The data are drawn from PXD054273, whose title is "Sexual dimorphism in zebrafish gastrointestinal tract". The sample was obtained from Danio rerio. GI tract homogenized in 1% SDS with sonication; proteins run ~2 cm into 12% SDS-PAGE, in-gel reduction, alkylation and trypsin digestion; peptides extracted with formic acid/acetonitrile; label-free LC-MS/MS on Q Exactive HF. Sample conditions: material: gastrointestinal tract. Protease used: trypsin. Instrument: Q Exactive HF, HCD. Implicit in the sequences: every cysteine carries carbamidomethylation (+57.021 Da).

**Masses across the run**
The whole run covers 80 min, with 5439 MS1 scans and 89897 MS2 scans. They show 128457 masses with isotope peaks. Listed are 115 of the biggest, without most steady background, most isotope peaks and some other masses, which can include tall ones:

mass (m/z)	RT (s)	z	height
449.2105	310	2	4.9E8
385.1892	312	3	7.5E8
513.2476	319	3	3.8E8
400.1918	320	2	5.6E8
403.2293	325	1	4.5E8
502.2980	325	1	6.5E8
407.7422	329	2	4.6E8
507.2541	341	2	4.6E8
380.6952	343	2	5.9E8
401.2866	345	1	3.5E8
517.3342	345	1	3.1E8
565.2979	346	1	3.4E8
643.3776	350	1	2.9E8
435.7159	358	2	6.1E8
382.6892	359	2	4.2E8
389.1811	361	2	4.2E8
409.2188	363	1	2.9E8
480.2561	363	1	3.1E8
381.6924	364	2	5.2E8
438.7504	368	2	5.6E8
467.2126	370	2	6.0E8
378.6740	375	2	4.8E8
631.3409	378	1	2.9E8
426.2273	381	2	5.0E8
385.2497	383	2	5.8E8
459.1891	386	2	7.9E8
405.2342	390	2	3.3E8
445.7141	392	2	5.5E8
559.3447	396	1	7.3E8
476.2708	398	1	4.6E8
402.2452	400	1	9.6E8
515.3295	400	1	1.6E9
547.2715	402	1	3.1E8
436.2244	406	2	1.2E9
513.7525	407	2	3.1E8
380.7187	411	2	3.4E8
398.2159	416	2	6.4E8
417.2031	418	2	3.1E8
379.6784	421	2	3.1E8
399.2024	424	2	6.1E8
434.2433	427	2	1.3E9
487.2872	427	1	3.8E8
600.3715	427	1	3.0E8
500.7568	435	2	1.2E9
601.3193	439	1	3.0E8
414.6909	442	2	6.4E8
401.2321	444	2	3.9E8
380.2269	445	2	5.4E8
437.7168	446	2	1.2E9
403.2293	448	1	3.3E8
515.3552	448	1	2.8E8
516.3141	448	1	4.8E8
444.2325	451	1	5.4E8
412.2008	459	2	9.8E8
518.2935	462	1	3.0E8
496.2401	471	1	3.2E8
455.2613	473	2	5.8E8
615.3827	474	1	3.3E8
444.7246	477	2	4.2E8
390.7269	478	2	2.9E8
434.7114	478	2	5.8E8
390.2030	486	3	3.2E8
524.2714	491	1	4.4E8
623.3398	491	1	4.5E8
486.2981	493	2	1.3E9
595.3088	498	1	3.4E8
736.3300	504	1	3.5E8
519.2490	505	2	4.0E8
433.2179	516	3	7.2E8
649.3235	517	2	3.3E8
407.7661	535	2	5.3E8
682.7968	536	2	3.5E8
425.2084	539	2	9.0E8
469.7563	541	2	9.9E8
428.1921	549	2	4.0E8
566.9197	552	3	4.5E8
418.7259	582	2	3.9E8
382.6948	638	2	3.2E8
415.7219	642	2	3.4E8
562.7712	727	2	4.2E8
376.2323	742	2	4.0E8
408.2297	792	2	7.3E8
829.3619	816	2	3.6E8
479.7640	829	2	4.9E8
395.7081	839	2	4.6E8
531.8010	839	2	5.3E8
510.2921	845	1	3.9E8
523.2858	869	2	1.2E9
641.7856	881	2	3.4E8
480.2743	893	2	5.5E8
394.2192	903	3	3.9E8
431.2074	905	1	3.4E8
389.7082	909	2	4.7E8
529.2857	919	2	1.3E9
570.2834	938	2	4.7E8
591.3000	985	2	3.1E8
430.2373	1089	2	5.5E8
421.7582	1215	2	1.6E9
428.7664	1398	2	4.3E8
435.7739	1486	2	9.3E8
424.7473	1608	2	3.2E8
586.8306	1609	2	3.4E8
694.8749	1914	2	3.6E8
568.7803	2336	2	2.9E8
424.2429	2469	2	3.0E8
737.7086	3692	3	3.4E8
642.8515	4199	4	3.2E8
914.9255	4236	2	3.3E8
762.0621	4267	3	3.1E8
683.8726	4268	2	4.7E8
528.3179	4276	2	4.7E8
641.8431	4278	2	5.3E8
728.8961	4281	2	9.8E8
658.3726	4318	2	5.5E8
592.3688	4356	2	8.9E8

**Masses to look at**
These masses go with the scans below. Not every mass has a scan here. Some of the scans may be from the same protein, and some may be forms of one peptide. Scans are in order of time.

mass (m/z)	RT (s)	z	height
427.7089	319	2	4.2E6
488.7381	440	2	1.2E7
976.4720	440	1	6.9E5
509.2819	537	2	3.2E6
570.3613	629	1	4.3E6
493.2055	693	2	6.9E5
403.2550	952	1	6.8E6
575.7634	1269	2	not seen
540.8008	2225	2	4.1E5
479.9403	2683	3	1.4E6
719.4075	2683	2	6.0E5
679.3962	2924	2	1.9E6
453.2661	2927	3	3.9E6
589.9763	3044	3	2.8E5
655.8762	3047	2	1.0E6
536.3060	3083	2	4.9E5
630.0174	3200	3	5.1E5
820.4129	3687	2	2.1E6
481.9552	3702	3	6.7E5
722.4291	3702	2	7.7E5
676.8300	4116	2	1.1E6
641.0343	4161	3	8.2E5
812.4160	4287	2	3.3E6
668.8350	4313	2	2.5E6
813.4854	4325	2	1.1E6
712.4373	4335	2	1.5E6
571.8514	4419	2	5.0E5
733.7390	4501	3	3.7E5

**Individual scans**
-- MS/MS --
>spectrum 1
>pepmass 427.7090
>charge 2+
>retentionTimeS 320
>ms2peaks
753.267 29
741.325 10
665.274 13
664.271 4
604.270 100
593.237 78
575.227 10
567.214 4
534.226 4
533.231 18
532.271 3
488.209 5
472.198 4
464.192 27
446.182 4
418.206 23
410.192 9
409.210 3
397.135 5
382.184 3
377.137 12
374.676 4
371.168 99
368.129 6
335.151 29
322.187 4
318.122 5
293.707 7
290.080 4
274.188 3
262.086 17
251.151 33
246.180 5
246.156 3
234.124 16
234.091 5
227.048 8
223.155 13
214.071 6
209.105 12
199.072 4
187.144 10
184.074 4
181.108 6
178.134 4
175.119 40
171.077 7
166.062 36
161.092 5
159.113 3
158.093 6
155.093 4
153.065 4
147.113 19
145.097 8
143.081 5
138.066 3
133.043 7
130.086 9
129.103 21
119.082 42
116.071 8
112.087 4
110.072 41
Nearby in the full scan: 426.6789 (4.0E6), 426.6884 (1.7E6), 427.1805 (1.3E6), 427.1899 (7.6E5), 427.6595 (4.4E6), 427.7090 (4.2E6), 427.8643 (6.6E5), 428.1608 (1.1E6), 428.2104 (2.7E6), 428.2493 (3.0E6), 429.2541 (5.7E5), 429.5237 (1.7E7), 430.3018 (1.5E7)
Proposed sequence: IHADQDR
ID confidence: near certain
Source protein: Coatomer subunit beta (copb1, Q66HV4)
Peak identities: 604.270 = y5; 371.168 = y6++; 110.072 = imm(H); 175.119 = y1; 251.151 = b2; 418.206 = y3; 533.231 = y4; 223.155 = a2; 209.105 = int. HA; 741.325 = y6; 158.093 = y1-NH3; 181.108 = int. HA-CO; 112.087 = imm(R-NH3); 322.187 = b3

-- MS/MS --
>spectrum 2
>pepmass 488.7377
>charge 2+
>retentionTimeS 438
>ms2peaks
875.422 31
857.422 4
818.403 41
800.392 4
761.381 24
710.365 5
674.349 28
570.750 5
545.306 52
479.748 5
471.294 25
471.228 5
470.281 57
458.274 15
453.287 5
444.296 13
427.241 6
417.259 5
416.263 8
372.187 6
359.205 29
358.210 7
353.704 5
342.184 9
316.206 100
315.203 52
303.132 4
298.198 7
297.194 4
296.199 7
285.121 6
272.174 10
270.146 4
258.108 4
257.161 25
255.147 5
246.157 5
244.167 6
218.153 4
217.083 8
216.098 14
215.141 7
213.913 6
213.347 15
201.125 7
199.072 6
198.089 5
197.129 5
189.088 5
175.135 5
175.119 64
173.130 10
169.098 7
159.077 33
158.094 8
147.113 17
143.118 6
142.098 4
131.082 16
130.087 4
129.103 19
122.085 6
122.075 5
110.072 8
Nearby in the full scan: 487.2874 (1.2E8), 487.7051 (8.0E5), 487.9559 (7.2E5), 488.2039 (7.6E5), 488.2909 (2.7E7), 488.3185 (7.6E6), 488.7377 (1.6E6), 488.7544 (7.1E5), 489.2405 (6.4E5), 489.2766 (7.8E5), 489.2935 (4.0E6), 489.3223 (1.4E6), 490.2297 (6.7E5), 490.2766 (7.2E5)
Proposed sequence: TGGSESVSPR
ID confidence: near certain
Source protein: Stalled ribosome sensor GCN1 (gcn1, A0AC58G8S1)
Peak identities: 175.119 = y1; 545.306 = y5; 818.403 = y8; 159.077 = b2; 875.422 = y9; 359.205 = y3; 674.349 = y6; 761.381 = y7; 131.082 = a2; 458.274 = y4; 216.098 = b3; 272.174 = y2; 158.094 = y1-NH3; 217.083 = int. SE; 372.187 = y7-H2O++; 199.072 = int. SE-H2O; 285.121 = b4-H2O; 189.088 = int. SE-CO; 198.089 = b3-H2O; 255.147 = y2-NH3; 800.392 = y8-H2O; 303.132 = b4

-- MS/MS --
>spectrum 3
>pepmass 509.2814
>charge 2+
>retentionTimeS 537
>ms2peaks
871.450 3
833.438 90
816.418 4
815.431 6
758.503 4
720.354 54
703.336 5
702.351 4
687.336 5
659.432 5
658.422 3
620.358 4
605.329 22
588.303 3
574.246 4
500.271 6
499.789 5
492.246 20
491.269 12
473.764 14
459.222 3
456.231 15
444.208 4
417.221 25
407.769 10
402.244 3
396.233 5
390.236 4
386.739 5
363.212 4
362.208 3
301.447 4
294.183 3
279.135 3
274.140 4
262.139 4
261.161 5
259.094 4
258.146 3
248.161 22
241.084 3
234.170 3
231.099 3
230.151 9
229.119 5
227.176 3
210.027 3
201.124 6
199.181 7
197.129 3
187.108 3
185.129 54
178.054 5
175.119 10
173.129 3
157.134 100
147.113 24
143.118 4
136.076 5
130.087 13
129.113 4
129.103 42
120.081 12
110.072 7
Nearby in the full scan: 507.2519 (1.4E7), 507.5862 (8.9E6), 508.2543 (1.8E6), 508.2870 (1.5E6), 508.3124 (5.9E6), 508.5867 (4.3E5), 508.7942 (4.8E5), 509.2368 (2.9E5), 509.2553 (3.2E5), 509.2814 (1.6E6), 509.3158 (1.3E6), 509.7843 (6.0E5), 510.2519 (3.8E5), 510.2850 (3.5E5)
Proposed sequence: ALLDNTKDK
ID confidence: near certain
Source protein: Stalled ribosome sensor GCN1 (gcn1, A0AC58G8S1)
Peak identities: 157.134 = a2; 833.438 = y7; 720.354 = y6; 185.129 = b2; 129.103 = y1-H2O; 417.221 = y7++; 147.113 = y1; 605.329 = y5; 473.764 = y8++; 130.087 = y1-NH3; 230.151 = int. TK; 199.181 = int. LL-CO; 815.431 = y7-H2O; 201.124 = int. LD-CO; 229.119 = int. LD; 444.208 = int. LDNT; 262.139 = y2; 816.418 = y7-NH3; 390.236 = y3; 588.303 = y5-NH3; 459.222 = int. DNTK; 871.450 = b8; 227.176 = int. LL

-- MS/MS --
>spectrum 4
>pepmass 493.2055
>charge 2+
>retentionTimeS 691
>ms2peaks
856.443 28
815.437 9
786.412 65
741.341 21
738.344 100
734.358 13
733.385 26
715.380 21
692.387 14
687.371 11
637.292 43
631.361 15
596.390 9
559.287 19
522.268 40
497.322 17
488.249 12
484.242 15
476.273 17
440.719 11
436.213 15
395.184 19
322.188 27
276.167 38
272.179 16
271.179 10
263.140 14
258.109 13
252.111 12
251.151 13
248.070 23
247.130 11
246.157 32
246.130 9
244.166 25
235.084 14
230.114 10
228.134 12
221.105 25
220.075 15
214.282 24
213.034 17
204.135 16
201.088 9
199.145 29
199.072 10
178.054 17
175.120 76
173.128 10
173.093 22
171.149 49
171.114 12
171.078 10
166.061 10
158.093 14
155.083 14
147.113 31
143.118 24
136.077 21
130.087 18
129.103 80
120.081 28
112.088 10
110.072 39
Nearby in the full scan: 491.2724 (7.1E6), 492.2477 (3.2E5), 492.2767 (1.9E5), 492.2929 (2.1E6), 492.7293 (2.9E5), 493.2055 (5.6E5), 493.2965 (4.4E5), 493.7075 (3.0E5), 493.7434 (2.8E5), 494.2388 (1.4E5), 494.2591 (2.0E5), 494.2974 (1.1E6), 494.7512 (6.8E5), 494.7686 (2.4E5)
Proposed sequence: SCTDAEFR
ID confidence: near certain
Source protein: Coatomer subunit beta (copb1, Q66HV4)
Peak identities: 738.344 = y6; 175.120 = y1; 637.292 = y5; 522.268 = y4; 120.081 = imm(F); 322.188 = y2; 248.070 = b2; 220.075 = a2; 158.093 = y1-NH3; 112.088 = imm(R-NH3)

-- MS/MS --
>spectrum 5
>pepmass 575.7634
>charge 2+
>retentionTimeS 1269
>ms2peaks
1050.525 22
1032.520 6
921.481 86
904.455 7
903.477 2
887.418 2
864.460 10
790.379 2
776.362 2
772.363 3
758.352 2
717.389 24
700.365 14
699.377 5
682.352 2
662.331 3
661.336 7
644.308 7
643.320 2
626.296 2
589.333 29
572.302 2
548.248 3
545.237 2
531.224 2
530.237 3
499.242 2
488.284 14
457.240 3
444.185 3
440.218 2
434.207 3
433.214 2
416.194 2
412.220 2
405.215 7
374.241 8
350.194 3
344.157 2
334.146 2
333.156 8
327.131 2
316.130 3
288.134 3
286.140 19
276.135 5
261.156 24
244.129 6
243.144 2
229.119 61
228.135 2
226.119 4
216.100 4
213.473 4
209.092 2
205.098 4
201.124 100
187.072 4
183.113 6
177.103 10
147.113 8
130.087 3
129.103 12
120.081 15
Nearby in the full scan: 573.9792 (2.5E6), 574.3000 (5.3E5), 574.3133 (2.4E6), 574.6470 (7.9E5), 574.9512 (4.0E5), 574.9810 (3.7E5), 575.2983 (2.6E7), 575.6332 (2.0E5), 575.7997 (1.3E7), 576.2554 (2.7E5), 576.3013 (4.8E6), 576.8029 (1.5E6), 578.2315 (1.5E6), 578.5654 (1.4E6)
Proposed sequence: unidentified
Part of the spectrum fits: VEGFQTNINK (2+), giving 147.113 = y1; 229.119 = b2; 261.156 = y2; 286.140 = b3; 374.241 = y3; 488.284 = y4; 589.333 = y5; 717.389 = y6; 776.362 = b7; 864.460 = y7; 921.481 = y8; 1050.525 = y9

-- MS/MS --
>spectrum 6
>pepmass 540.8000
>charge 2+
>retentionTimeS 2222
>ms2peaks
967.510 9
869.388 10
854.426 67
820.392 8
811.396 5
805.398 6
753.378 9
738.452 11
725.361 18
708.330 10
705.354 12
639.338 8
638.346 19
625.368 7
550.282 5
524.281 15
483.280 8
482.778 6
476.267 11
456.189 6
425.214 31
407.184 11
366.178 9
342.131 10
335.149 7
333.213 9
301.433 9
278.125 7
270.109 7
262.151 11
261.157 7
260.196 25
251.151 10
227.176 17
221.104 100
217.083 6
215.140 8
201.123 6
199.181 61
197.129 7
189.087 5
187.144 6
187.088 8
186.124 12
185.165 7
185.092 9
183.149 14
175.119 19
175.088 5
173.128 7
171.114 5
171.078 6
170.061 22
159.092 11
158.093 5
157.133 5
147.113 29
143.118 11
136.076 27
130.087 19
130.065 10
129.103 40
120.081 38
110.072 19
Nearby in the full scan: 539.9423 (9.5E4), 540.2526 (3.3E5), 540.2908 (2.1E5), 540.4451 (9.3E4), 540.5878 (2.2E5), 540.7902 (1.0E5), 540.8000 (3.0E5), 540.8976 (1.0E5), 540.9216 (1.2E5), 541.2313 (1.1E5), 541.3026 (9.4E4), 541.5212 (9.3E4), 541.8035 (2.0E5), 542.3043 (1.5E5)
Proposed sequence: IITDFSASVK
ID confidence: very likely
Source protein: GMP synthase [glutamine-hydrolyzing] (gmps, B8JLW8)
Peak identities: 854.426 = y8; 199.181 = a2; 129.103 = y1-H2O; 120.081 = imm(F); 147.113 = y1; 638.346 = y6; 130.087 = y1-NH3; 227.176 = b2; 753.378 = y7; 967.510 = y9; 333.213 = y3

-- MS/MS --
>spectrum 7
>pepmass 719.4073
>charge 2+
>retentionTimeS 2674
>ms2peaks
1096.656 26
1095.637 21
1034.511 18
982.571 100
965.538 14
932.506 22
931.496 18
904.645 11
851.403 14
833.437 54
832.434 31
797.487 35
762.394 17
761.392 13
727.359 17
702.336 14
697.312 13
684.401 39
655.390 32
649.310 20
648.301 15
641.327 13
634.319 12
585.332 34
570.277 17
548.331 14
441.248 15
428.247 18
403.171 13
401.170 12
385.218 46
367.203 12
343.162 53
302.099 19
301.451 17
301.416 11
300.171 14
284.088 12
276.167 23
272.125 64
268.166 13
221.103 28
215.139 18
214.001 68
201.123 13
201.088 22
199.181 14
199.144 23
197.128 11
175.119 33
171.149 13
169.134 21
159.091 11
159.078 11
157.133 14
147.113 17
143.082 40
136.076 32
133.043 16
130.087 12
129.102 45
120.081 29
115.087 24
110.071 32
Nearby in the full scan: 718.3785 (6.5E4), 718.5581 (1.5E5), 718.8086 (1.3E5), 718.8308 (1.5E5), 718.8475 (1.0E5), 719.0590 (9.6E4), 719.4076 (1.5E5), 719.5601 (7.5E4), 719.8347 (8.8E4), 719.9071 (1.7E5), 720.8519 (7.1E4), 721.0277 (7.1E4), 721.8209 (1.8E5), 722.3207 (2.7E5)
Proposed sequence: AAEALGQLVSIHTK
ID confidence: near certain
Source protein: Stalled ribosome sensor GCN1 (gcn1, A0AC58G8S1)
Peak identities: 982.571 = y9; 272.125 = b3; 343.162 = b4; 385.218 = y3; 129.102 = y1-H2O; 143.082 = b2; 684.401 = y6; 797.487 = y7; 585.332 = y5; 110.071 = imm(H); 115.087 = a2; 428.247 = int. QLVS; 147.113 = y1; 965.538 = y9-NH3; 548.331 = y10++; 641.327 = b7; 130.087 = y1-NH3

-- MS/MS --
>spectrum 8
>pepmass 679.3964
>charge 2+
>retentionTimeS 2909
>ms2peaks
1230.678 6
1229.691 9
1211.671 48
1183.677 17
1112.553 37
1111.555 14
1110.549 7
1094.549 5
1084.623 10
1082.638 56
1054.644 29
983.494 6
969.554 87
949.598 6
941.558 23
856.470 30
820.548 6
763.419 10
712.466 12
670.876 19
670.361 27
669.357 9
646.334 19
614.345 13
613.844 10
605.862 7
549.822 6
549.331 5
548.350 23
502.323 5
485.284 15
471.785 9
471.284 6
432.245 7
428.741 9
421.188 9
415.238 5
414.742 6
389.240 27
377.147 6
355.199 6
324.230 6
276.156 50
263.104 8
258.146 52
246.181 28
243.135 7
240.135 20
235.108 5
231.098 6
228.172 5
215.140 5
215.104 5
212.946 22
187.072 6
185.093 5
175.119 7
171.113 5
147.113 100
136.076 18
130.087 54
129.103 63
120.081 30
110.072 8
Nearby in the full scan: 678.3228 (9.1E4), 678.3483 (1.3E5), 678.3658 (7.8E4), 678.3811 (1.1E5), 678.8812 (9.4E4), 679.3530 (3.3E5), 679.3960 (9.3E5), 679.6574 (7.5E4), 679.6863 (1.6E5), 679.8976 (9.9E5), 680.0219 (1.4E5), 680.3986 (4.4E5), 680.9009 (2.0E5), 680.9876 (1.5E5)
Proposed sequence: FDNLRPLIIEK
ID confidence: near certain
Source protein: Coatomer subunit beta (copb1, Q66HV4)
Peak identities: 147.113 = y1; 969.554 = b8; 129.103 = y1-H2O; 1082.638 = b9; 130.087 = y1-NH3; 258.146 = y2-H2O; 276.156 = y2; 1211.671 = b10; 120.081 = imm(F); 856.470 = b7; 1054.644 = a9; 389.240 = y3; 941.558 = a8; 548.350 = y9++; 646.334 = b5; 670.876 = precursor-NH3++; 485.284 = b8++; 712.466 = y6; 428.741 = b7++; 263.104 = b2; 605.862 = y10++; 243.135 = int. IE; 377.147 = b3; 324.230 = int. PLI; 215.140 = int. IE-CO; 502.323 = y4; 235.108 = a2

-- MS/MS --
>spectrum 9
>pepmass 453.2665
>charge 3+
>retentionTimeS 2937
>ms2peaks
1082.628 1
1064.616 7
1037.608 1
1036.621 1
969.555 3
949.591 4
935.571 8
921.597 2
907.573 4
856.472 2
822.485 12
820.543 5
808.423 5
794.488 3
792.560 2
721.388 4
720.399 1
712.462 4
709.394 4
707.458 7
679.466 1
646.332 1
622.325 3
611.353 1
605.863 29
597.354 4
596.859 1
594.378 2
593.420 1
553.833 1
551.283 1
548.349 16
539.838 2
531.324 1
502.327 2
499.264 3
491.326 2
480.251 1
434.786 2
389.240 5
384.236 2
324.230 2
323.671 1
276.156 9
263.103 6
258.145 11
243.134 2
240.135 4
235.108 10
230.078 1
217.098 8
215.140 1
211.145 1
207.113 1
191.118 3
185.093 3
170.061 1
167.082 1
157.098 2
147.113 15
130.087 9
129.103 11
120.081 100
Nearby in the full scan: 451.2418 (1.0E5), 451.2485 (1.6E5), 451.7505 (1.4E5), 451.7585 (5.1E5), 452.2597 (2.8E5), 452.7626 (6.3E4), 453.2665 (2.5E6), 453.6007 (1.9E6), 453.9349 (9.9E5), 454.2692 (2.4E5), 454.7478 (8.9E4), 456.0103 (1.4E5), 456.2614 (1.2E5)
Same neutral mass as scan 8, in a different charge state and at about the same time. Shared peaks include that scan's b9, y1, y2, y3, y4, y6, y9++ and y10++.
Proposed sequence: FDNLRPLIIEK
ID confidence: near certain
Source protein: Coatomer subunit beta (copb1, Q66HV4)
Peak identities: 120.081 = imm(F); 605.863 = y10++; 548.349 = y9++; 147.113 = y1; 258.145 = y2-H2O; 129.103 = y1-H2O; 235.108 = a2; 130.087 = y1-NH3; 276.156 = y2; 263.103 = b2; 389.240 = y3; 712.462 = y6; 597.354 = y10-NH3++; 499.264 = int. DNLR; 969.555 = b8; 491.326 = y8++; 502.327 = y4; 434.786 = y7++; 324.230 = int. PLI; 539.838 = y9-NH3++; 856.472 = b7; 384.236 = int. NLR; 243.134 = int. IE; 596.859 = y10-H2O++; 230.078 = int. DN; 323.671 = b5++; 1082.628 = b9; 211.145 = int. PL; 215.140 = int. IE-CO; 646.332 = b5

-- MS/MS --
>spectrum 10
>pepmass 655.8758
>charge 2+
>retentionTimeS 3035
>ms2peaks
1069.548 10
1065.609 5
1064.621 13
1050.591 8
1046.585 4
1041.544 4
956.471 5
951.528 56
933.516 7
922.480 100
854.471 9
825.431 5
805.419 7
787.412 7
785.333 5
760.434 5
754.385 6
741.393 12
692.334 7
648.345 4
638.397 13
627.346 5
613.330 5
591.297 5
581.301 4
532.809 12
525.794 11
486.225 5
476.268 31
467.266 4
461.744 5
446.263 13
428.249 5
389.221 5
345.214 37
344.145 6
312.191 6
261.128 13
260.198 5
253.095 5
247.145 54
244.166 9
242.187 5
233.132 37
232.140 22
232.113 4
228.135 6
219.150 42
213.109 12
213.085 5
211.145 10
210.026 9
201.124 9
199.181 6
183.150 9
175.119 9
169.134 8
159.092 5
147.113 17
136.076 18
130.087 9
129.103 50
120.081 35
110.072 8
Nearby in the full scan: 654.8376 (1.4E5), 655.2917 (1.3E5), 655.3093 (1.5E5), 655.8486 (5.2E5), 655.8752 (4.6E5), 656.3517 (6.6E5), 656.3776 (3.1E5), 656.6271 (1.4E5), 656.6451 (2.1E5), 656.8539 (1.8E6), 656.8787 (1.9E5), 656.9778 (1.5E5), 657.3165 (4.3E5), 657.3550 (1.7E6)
Proposed sequence: FVLPLQDHTIK
ID confidence: near certain
Source protein: Coatomer subunit beta (copb1, Q66HV4)
Peak identities: 951.528 = y8; 247.145 = b2; 129.103 = y1-H2O; 219.150 = a2; 120.081 = imm(F); 476.268 = y8++; 147.113 = y1; 1064.621 = y9; 741.393 = y6; 532.809 = y9++; 130.087 = y1-NH3; 854.471 = y7; 110.072 = imm(H); 933.516 = y8-H2O; 692.334 = int. PLQDHT; 242.187 = y2-H2O; 260.198 = y2; 613.330 = y5; 467.266 = y8-H2O++

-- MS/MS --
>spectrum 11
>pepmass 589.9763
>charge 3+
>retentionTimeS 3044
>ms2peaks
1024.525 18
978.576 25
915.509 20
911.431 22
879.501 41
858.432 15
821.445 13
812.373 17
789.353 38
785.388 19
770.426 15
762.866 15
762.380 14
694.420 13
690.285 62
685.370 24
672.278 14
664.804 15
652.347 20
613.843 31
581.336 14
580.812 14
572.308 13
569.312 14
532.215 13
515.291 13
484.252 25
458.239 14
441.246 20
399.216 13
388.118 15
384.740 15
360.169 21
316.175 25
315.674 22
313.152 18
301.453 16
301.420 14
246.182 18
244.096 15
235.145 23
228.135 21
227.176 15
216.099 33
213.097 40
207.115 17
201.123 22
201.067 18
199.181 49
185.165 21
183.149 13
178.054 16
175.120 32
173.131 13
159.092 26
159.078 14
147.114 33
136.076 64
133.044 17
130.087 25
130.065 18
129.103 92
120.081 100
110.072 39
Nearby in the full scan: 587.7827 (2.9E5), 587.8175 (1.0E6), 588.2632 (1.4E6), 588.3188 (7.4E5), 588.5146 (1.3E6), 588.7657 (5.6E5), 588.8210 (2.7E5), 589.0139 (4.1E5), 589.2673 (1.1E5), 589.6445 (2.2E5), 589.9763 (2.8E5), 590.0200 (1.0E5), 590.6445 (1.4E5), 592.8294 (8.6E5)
Proposed sequence: LLQEM[Oxidation]ILVCDAYRK
ID confidence: near certain
Source protein: Coatomer subunit beta (copb1, Q66HV4)
Peak identities: 129.103 = y1-H2O; 136.076 = imm(Y); 199.181 = a2; 147.114 = y1; 130.087 = y1-NH3; 911.431 = y7; 652.347 = y5; 1024.525 = y8; 133.044 = imm(C(cam)); 812.373 = y6; 762.866 = y12-NH3++; 227.176 = b2; 569.312 = y9++; 762.380 = y12-H2O++

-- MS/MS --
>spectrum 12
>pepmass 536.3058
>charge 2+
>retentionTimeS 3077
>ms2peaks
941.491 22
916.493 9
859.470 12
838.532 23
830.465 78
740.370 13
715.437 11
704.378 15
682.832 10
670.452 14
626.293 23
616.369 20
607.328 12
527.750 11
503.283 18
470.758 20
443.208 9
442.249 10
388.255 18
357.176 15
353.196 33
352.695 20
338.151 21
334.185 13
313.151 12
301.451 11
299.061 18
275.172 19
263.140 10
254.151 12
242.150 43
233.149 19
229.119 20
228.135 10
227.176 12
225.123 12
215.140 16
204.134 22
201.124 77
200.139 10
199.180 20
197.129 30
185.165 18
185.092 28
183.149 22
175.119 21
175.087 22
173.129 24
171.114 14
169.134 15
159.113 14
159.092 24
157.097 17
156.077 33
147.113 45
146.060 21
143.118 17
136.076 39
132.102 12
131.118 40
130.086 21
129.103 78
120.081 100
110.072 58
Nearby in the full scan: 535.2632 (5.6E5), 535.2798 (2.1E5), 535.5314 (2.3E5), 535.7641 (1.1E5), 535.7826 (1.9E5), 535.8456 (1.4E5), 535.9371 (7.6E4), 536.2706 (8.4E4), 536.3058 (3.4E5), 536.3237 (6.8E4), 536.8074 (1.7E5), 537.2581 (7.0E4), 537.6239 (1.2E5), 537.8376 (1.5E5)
Proposed sequence: LQDVLDLAGK
ID confidence: near certain
Source protein: Microtubule-actin cross-linking factor 1 isoform X1 (macf1a, A0AB32T8N6)
Peak identities: 129.103 = y1-H2O; 830.465 = y8; 147.113 = y1; 242.150 = b2; 941.491 = y9-NH3; 204.134 = y2; 130.086 = y1-NH3; 470.758 = y9-H2O++; 616.369 = y6; 275.172 = y3; 503.283 = y5; 388.255 = y4; 357.176 = b3; 225.123 = b2-NH3; 715.437 = y7

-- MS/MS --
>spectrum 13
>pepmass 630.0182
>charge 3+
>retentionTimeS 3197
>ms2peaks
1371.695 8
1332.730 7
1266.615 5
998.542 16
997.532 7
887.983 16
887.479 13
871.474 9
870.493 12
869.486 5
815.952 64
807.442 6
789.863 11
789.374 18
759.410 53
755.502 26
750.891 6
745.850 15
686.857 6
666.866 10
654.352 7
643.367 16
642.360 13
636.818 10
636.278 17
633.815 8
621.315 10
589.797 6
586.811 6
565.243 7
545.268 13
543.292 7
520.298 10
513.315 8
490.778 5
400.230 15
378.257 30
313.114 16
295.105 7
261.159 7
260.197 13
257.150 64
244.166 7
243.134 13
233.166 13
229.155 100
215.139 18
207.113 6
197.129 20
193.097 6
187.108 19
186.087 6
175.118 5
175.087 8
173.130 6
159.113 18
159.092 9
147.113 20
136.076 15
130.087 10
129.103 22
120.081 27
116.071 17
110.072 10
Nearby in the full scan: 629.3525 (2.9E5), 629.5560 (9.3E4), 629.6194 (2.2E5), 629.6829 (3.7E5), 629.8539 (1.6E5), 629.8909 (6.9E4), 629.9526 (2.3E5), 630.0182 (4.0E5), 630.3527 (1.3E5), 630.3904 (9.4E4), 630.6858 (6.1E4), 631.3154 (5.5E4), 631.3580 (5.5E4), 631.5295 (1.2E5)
Proposed sequence: no confident match

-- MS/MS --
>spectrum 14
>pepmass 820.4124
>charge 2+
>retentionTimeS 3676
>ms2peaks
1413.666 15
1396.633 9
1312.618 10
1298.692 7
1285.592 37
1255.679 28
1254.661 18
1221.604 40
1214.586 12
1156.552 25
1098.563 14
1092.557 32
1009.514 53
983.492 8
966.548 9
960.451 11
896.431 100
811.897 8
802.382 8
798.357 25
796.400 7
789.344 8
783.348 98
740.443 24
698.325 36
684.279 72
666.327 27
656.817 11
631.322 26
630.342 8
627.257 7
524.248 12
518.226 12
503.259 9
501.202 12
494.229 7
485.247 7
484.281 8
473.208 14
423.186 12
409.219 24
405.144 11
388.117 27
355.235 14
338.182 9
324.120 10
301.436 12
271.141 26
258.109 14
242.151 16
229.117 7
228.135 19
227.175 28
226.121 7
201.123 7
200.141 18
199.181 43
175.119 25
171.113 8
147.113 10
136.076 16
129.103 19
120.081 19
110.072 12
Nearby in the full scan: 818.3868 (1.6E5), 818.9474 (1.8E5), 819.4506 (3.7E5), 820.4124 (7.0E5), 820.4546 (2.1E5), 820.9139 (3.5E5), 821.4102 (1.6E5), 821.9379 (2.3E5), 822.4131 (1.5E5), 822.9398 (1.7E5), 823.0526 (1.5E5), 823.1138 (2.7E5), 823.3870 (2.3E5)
Compared with scan 11, the neutral mass is about 128.10 Da lighter. The peaks in common include that scan's b2. Moved by the same mass: that scan's y5 to 524.248 (y4 here), y6 to 684.279 (y5 here), y7 to 783.348 (y6 here), y8 to 896.431 (y7 here).
Proposed sequence: LLQEM[Oxidation]ILVCDAYR
ID confidence: near certain
Source protein: Coatomer subunit beta (copb1, Q66HV4)
Peak identities: 896.431 = y7; 783.348 = y6; 684.279 = y5; 1009.514 = y8; 199.181 = a2; 1221.604 = y10-CH4SO; 1285.592 = y10; 698.325 = y11-H2O++; 1092.557 = y9-CH4SO; 227.175 = b2; 631.322 = b5; 1156.552 = y9; 175.119 = y1; 409.219 = y3; 242.151 = int. LQ; 136.076 = imm(Y); 1413.666 = y11; 1098.563 = b9-H2O; 258.109 = int. QE; 355.235 = b3; 1214.586 = b10-NH3; 518.226 = int. LQEM[Oxidation]; 524.248 = y4; 405.144 = int. QEM[Oxidation]; 1396.633 = y11-NH3; 338.182 = y2; 811.897 = precursor-NH3++; 484.281 = b4

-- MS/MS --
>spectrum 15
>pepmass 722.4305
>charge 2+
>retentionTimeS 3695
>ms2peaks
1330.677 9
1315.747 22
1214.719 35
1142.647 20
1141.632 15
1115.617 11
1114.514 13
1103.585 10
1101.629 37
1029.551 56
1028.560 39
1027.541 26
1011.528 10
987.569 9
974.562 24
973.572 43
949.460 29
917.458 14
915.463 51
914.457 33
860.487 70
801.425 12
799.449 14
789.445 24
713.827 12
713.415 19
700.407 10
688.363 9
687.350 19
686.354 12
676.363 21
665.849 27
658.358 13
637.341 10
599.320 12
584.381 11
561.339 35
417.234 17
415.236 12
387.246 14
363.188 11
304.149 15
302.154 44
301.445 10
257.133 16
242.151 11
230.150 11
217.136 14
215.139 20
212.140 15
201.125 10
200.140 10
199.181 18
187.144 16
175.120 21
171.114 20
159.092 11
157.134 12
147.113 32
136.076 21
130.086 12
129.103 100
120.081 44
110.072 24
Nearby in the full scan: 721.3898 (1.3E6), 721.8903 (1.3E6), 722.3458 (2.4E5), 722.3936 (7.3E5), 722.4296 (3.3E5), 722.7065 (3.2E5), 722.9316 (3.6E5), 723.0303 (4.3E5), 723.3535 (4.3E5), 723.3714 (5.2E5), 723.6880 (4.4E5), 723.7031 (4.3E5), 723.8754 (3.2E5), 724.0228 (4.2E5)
Proposed sequence: KTLQLALDLVSSR
ID confidence: near certain
Source protein: Coatomer subunit beta (copb1, Q66HV4)
Peak identities: 860.487 = y8; 973.572 = y9; 1101.629 = y10; 561.339 = y5; 1214.719 = y11; 789.445 = y7; 1315.747 = y12; 175.120 = y1; 676.363 = y6; 713.415 = precursor-H2O++; 212.140 = b2-H2O; 658.358 = y6-H2O; 230.150 = b2; 584.381 = b5
Probably co-isolated: IGMLIDLSHVSEK (2+), giving 147.113 = y1; 171.114 = b2; 302.154 = b3; 363.188 = y3; 415.236 = b4; 599.320 = y5; 686.354 = y6; 914.457 = y8; 1027.541 = y9

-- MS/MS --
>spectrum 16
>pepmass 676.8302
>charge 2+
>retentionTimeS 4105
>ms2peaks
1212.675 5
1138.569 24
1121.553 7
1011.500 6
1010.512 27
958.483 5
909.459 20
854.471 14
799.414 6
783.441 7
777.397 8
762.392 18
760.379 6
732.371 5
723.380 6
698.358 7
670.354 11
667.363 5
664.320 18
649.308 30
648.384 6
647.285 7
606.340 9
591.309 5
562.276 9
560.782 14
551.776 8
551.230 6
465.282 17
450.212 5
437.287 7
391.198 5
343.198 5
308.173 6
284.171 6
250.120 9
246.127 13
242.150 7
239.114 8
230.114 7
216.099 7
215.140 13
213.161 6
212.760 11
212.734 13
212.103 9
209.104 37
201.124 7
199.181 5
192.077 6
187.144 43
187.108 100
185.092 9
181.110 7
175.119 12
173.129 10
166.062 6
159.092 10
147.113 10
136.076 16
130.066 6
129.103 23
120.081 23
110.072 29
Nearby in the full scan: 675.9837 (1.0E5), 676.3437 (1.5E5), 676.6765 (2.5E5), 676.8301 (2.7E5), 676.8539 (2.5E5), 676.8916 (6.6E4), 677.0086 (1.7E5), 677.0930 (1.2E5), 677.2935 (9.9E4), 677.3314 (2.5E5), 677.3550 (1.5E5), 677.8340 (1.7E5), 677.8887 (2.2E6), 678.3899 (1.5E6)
Proposed sequence: CIYNLLQSSSPA
ID confidence: likely
Source protein: Coatomer subunit beta (copb1, Q66HV4), if the peptide is right
Peak identities: 187.108 = y2; 664.320 = b5; 136.076 = imm(Y); 246.127 = a2; 777.397 = b6; 647.285 = b5-NH3; 551.230 = b4; 760.379 = b6-NH3; 391.198 = int. IYN

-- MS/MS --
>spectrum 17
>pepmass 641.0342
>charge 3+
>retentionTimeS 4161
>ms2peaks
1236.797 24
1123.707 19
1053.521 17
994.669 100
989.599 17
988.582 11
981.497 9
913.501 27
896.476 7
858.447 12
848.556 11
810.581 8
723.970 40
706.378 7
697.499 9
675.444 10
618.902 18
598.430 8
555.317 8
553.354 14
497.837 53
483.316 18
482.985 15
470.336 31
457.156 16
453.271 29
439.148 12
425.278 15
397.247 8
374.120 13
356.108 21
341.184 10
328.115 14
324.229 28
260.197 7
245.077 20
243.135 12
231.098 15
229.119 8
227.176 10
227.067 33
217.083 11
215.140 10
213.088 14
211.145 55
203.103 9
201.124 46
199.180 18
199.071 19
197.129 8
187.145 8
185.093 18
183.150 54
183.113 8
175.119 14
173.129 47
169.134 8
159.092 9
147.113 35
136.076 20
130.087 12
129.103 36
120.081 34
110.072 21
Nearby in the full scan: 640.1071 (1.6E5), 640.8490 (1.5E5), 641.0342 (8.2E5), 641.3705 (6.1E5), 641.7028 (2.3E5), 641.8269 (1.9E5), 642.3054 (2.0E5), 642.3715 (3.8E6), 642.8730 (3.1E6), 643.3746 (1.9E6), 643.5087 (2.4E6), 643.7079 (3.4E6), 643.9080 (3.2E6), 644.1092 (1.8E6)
Proposed sequence: EDETPILEPSLVKPLIK
ID confidence: near certain
Source protein: Stalled ribosome sensor GCN1 (gcn1, A0AC58G8S1)
Peak identities: 994.669 = y9; 497.837 = y9++; 723.970 = y13++; 129.103 = y1-H2O; 147.113 = y1; 227.067 = b2-H2O; 470.336 = y4; 453.271 = int. PILE; 324.229 = int. PIL; 1236.797 = y11; 356.108 = b3-H2O; 245.077 = b2; 1123.707 = y10; 618.902 = y11++; 457.156 = b4-H2O; 425.278 = int. TPIL; 553.354 = y10-H2O++; 374.120 = b3; 130.087 = y1-NH3; 217.083 = a2; 675.444 = y12++; 697.499 = y6; 397.247 = int. PSLV; 598.430 = y5; 810.581 = y7; 187.145 = y3++; 260.197 = y2

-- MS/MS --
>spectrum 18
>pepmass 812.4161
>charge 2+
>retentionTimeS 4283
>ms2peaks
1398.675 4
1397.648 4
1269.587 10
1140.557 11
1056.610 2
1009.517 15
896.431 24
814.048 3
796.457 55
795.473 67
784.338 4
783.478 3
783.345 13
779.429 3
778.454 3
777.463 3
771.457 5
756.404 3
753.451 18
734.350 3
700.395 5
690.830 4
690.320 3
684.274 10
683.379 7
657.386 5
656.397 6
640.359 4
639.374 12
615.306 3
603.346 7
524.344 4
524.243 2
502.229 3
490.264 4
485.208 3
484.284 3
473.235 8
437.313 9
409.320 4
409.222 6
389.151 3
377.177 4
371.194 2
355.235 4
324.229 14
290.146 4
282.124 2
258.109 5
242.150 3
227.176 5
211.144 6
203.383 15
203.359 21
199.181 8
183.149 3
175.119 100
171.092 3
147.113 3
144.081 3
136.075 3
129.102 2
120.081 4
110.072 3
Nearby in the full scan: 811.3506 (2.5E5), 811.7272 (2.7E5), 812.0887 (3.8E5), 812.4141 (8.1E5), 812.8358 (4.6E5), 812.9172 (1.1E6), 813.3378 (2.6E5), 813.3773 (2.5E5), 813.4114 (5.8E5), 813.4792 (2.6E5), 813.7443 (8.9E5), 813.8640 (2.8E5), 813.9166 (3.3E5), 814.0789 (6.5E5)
Relative to scan 14, the neutral mass is about 15.99 Da lighter. Recurring here: that scan's b4, y1, y3, y4, y5, y6, y7 and y8. Shifted by that mass: that scan's y9 to 1140.557, y10 to 1269.587, y11 to 1397.648.
Proposed sequence: LLQEMILVCDAYR
ID confidence: near certain
Source protein: Coatomer subunit beta (copb1, Q66HV4)
Peak identities: 175.119 = y1; 896.431 = y7; 1009.517 = y8; 783.345 = y6; 1140.557 = y9; 1269.587 = y10; 684.274 = y5; 199.181 = a2; 409.222 = y3; 227.176 = b2; 690.830 = y11-NH3++; 1397.648 = y11; 355.235 = b3; 615.306 = b5; 484.284 = b4; 136.075 = imm(Y); 389.151 = int. QEM; 690.320 = y11-H2O++; 371.194 = int. LQE; 524.243 = y4

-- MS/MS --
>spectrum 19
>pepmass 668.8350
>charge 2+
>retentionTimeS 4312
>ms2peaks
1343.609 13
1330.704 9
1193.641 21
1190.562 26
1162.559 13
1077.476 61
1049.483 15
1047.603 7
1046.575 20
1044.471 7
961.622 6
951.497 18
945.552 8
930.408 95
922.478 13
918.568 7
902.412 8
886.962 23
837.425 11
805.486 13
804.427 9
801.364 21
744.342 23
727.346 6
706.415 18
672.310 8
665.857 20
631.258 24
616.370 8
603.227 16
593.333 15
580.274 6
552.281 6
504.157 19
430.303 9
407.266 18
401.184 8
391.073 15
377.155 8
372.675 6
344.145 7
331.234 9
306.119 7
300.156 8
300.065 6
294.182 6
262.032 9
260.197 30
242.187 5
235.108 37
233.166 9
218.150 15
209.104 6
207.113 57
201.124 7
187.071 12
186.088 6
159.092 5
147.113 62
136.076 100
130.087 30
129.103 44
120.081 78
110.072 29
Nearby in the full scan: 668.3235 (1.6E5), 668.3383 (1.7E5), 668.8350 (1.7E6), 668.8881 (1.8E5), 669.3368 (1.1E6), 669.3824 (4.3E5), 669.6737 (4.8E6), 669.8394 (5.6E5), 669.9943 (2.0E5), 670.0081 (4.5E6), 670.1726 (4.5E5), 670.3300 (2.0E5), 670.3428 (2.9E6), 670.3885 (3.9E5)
Proposed sequence: M[Oxidation]CE[Dehydrated]LVLGEFLK
ID confidence: very likely
Source protein: Protein VAC14 homolog (vac14, Q66L58)
Peak identities: 930.408 = b8; 120.081 = imm(F); 147.113 = y1; 1077.476 = b9; 129.103 = y1-H2O; 130.087 = y1-NH3; 260.197 = y2; 1190.562 = b10; 631.258 = b5; 744.342 = b6; 801.364 = b7; 706.415 = y6; 407.266 = y3; 1049.483 = a9; 593.333 = y5; 805.486 = y7; 1162.559 = a10; 187.071 = int. GE; 300.156 = int. LGE; 902.412 = a8; 918.568 = y8; 242.187 = y2-H2O

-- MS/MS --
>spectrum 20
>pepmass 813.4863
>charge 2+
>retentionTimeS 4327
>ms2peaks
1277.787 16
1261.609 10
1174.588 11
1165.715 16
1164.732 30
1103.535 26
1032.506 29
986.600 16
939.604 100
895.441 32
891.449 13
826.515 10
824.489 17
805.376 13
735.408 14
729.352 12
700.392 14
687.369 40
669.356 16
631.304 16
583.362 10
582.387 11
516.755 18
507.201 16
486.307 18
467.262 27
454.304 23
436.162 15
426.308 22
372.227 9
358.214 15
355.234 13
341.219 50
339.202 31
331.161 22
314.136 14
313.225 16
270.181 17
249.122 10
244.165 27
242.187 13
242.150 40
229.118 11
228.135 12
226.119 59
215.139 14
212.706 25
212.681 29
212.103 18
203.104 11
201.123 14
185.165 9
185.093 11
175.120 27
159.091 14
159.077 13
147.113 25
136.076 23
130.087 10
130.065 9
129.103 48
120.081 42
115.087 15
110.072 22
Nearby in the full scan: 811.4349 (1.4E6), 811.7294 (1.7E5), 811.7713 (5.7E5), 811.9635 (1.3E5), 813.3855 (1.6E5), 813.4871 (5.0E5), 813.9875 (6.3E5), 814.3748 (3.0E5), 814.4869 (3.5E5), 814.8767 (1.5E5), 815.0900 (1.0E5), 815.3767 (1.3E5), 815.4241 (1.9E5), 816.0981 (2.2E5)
Proposed sequence: VGIALKPFLPQLQTT
ID confidence: near certain
Source protein: Stalled ribosome sensor GCN1 (gcn1, A0AC58G8S1)
Peak identities: 939.604 = b9; 341.219 = b4; 129.103 = a2; 120.081 = imm(F); 687.369 = y6; 242.150 = int. GIA; 339.202 = int. LPQ; 1164.732 = b11; 467.262 = int. PQLQ; 454.304 = b5; 331.161 = y3-H2O; 426.308 = a5; 486.307 = int. LKPF; 270.181 = b3; 669.356 = y6-H2O; 313.225 = a4; 1277.787 = b12; 358.214 = int. PFL; 355.234 = int. GIAL; 242.187 = a3; 203.104 = y2-H2O; 826.515 = b8

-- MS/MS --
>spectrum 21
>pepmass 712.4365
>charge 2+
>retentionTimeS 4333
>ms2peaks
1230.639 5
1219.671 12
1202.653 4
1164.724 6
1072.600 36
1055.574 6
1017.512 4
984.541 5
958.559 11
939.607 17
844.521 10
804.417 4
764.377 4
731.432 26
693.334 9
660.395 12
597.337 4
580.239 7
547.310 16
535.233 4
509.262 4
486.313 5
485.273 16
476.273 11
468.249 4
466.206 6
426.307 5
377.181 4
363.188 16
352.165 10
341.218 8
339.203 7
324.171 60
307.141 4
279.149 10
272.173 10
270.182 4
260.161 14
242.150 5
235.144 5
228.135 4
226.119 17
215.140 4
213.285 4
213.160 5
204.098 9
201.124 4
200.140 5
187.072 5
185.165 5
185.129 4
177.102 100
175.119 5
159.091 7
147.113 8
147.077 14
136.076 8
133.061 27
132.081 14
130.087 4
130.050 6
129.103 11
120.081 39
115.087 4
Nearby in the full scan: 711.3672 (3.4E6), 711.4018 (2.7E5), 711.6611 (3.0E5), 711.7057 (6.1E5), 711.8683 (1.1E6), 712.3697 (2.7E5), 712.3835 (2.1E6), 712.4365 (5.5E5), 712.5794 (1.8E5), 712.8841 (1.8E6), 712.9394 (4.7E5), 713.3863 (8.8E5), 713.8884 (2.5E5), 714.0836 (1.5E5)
Against scan 20, this peptide measures about 202.10 Da lighter. The peaks in common include that scan's b3, b4, b9 and b11. Moved by the same mass: that scan's y6 to 485.273 (y4 here).
Proposed sequence: VGIALKPFLPQLQ
ID confidence: likely
Source protein: Stalled ribosome sensor GCN1 (gcn1, A0AC58G8S1), if the peptide is right
Peak identities: 120.081 = imm(F); 939.607 = b9; 485.273 = y4; 147.077 = y1; 260.161 = y2; 129.103 = a2; 341.218 = b4; 130.050 = y1-NH3; 1164.724 = b11; 242.150 = y2-H2O; 270.182 = b3; 468.249 = y4-NH3

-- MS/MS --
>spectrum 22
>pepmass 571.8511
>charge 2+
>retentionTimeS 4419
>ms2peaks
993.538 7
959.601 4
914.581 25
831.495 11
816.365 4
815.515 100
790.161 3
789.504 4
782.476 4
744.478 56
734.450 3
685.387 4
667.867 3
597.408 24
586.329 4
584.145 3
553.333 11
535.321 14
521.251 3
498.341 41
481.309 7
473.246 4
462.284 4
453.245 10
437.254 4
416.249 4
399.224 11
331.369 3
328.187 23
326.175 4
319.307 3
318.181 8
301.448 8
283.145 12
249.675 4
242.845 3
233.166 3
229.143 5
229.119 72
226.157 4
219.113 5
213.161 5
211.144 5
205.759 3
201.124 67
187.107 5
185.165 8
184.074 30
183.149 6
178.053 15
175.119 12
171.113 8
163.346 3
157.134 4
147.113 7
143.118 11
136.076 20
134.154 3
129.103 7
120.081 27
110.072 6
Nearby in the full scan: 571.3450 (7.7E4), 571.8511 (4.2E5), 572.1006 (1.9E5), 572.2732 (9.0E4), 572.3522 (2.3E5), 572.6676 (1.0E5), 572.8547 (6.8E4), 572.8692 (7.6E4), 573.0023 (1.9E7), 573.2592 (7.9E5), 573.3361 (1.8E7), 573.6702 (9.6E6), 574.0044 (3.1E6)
Proposed sequence: DLVAFVPLLR
ID confidence: near certain
Source protein: Protein VAC14 homolog (vac14, Q66L58)
Peak identities: 815.515 = y7; 229.119 = b2; 201.124 = a2; 744.478 = y6; 498.341 = y4; 120.081 = imm(F); 914.581 = y8; 597.408 = y5; 328.187 = b3; 175.119 = y1; 399.224 = b4; 143.118 = int. VA-CO; 185.165 = int. LV-CO; 171.113 = int. VA; 318.181 = int. VAF; 481.309 = y4-NH3; 183.149 = int. PL-CO; 213.161 = int. LV; 211.144 = int. PL; 219.113 = int. AF

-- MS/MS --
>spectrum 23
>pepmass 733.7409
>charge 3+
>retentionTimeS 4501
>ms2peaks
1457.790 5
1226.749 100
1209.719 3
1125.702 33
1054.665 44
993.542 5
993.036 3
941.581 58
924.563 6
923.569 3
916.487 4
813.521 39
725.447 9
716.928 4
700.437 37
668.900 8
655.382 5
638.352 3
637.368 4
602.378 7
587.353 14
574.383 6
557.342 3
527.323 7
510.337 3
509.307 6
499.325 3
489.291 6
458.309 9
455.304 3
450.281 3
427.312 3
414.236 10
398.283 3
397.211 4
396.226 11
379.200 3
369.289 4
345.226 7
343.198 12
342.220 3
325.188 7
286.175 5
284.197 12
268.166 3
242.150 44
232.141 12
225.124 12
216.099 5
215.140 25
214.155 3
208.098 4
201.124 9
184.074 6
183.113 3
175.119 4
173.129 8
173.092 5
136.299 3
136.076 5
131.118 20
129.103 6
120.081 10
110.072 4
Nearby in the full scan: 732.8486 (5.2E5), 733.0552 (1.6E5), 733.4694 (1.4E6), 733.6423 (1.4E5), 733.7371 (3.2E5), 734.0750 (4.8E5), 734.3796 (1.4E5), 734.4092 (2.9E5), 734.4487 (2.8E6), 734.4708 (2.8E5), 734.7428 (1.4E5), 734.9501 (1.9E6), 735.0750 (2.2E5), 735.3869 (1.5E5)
Proposed sequence: VTVNTNITDLNDYLLHILK
ID confidence: very likely
Source protein: Coatomer subunit beta (copb1, Q66HV4)
Peak identities: 396.226 = b4-H2O; 414.236 = b4; 201.124 = b2; 173.129 = a2; 129.103 = y1-H2O; 1457.790 = y12; 136.076 = imm(Y); 110.072 = imm(H); 397.211 = b4-NH3; 183.113 = b2-H2O; 450.281 = y7++; 510.337 = y4
Probably co-isolated: LQTALQIIELLGR (2+), giving 175.119 = y1; 232.141 = y2; 242.150 = b2; 343.198 = b3; 345.226 = y3; 458.309 = y4; 813.521 = y7; 1226.749 = y11

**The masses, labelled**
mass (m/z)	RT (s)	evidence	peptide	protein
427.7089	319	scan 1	IHADQDR	copb1
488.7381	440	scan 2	TGGSESVSPR	gcn1
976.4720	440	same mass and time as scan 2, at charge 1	TGGSESVSPR	gcn1
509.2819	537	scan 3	ALLDNTKDK	gcn1
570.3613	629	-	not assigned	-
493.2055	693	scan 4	SCTDAEFR	copb1
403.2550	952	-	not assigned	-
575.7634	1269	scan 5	not assigned	-
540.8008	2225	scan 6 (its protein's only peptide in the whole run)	IITDFSASVK	gmps (rests on one peptide)
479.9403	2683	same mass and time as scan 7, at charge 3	AAEALGQLVSIHTK	gcn1
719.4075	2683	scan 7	AAEALGQLVSIHTK	gcn1
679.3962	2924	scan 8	FDNLRPLIIEK	copb1
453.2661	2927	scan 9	FDNLRPLIIEK	copb1
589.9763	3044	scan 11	LLQEM[Oxidation]ILVCDAYRK	copb1
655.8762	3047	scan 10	FVLPLQDHTIK	copb1
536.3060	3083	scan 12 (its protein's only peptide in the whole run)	LQDVLDLAGK	macf1a (rests on one peptide)
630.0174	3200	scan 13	not assigned	-
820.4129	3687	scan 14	LLQEM[Oxidation]ILVCDAYR	copb1
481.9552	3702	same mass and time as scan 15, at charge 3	KTLQLALDLVSSR	copb1
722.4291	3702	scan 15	KTLQLALDLVSSR	copb1
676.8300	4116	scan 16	CIYNLLQSSSPA (uncertain)	copb1, if the peptide is right
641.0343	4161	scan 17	EDETPILEPSLVKPLIK	gcn1
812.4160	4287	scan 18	LLQEMILVCDAYR	copb1
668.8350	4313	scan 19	M[Oxidation]CE[Dehydrated]LVLGEFLK	vac14
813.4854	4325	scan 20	VGIALKPFLPQLQTT	gcn1
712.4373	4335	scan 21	VGIALKPFLPQLQ (uncertain)	gcn1, if the peptide is right
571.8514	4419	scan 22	DLVAFVPLLR	vac14
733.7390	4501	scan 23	VTVNTNITDLNDYLLHILK	copb1

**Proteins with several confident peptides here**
- Scans 1, 4, 8, 9, 10, 11, 14, 15, 18 and 23: 8 peptides of Coatomer subunit beta (copb1, Q66HV4). These scans cover residues 65-75, 94-107, 198-204, 339-351, 431-441, 834-841 and 853-871 of its 953 residues. Scan 16 may belong here too.
- Scans 2, 3, 7, 17 and 20: 5 peptides of Stalled ribosome sensor GCN1 (gcn1, A0AC58G8S1). These scans cover residues 2333-2347, 2363-2376, 2538-2547 and 2577-2602 of its 2669 residues. Scan 21 may belong here too.
- Scans 19 and 22: 2 peptides of Protein VAC14 homolog (vac14, Q66L58). These scans cover residues 172-181 and 235-245 of its 771 residues.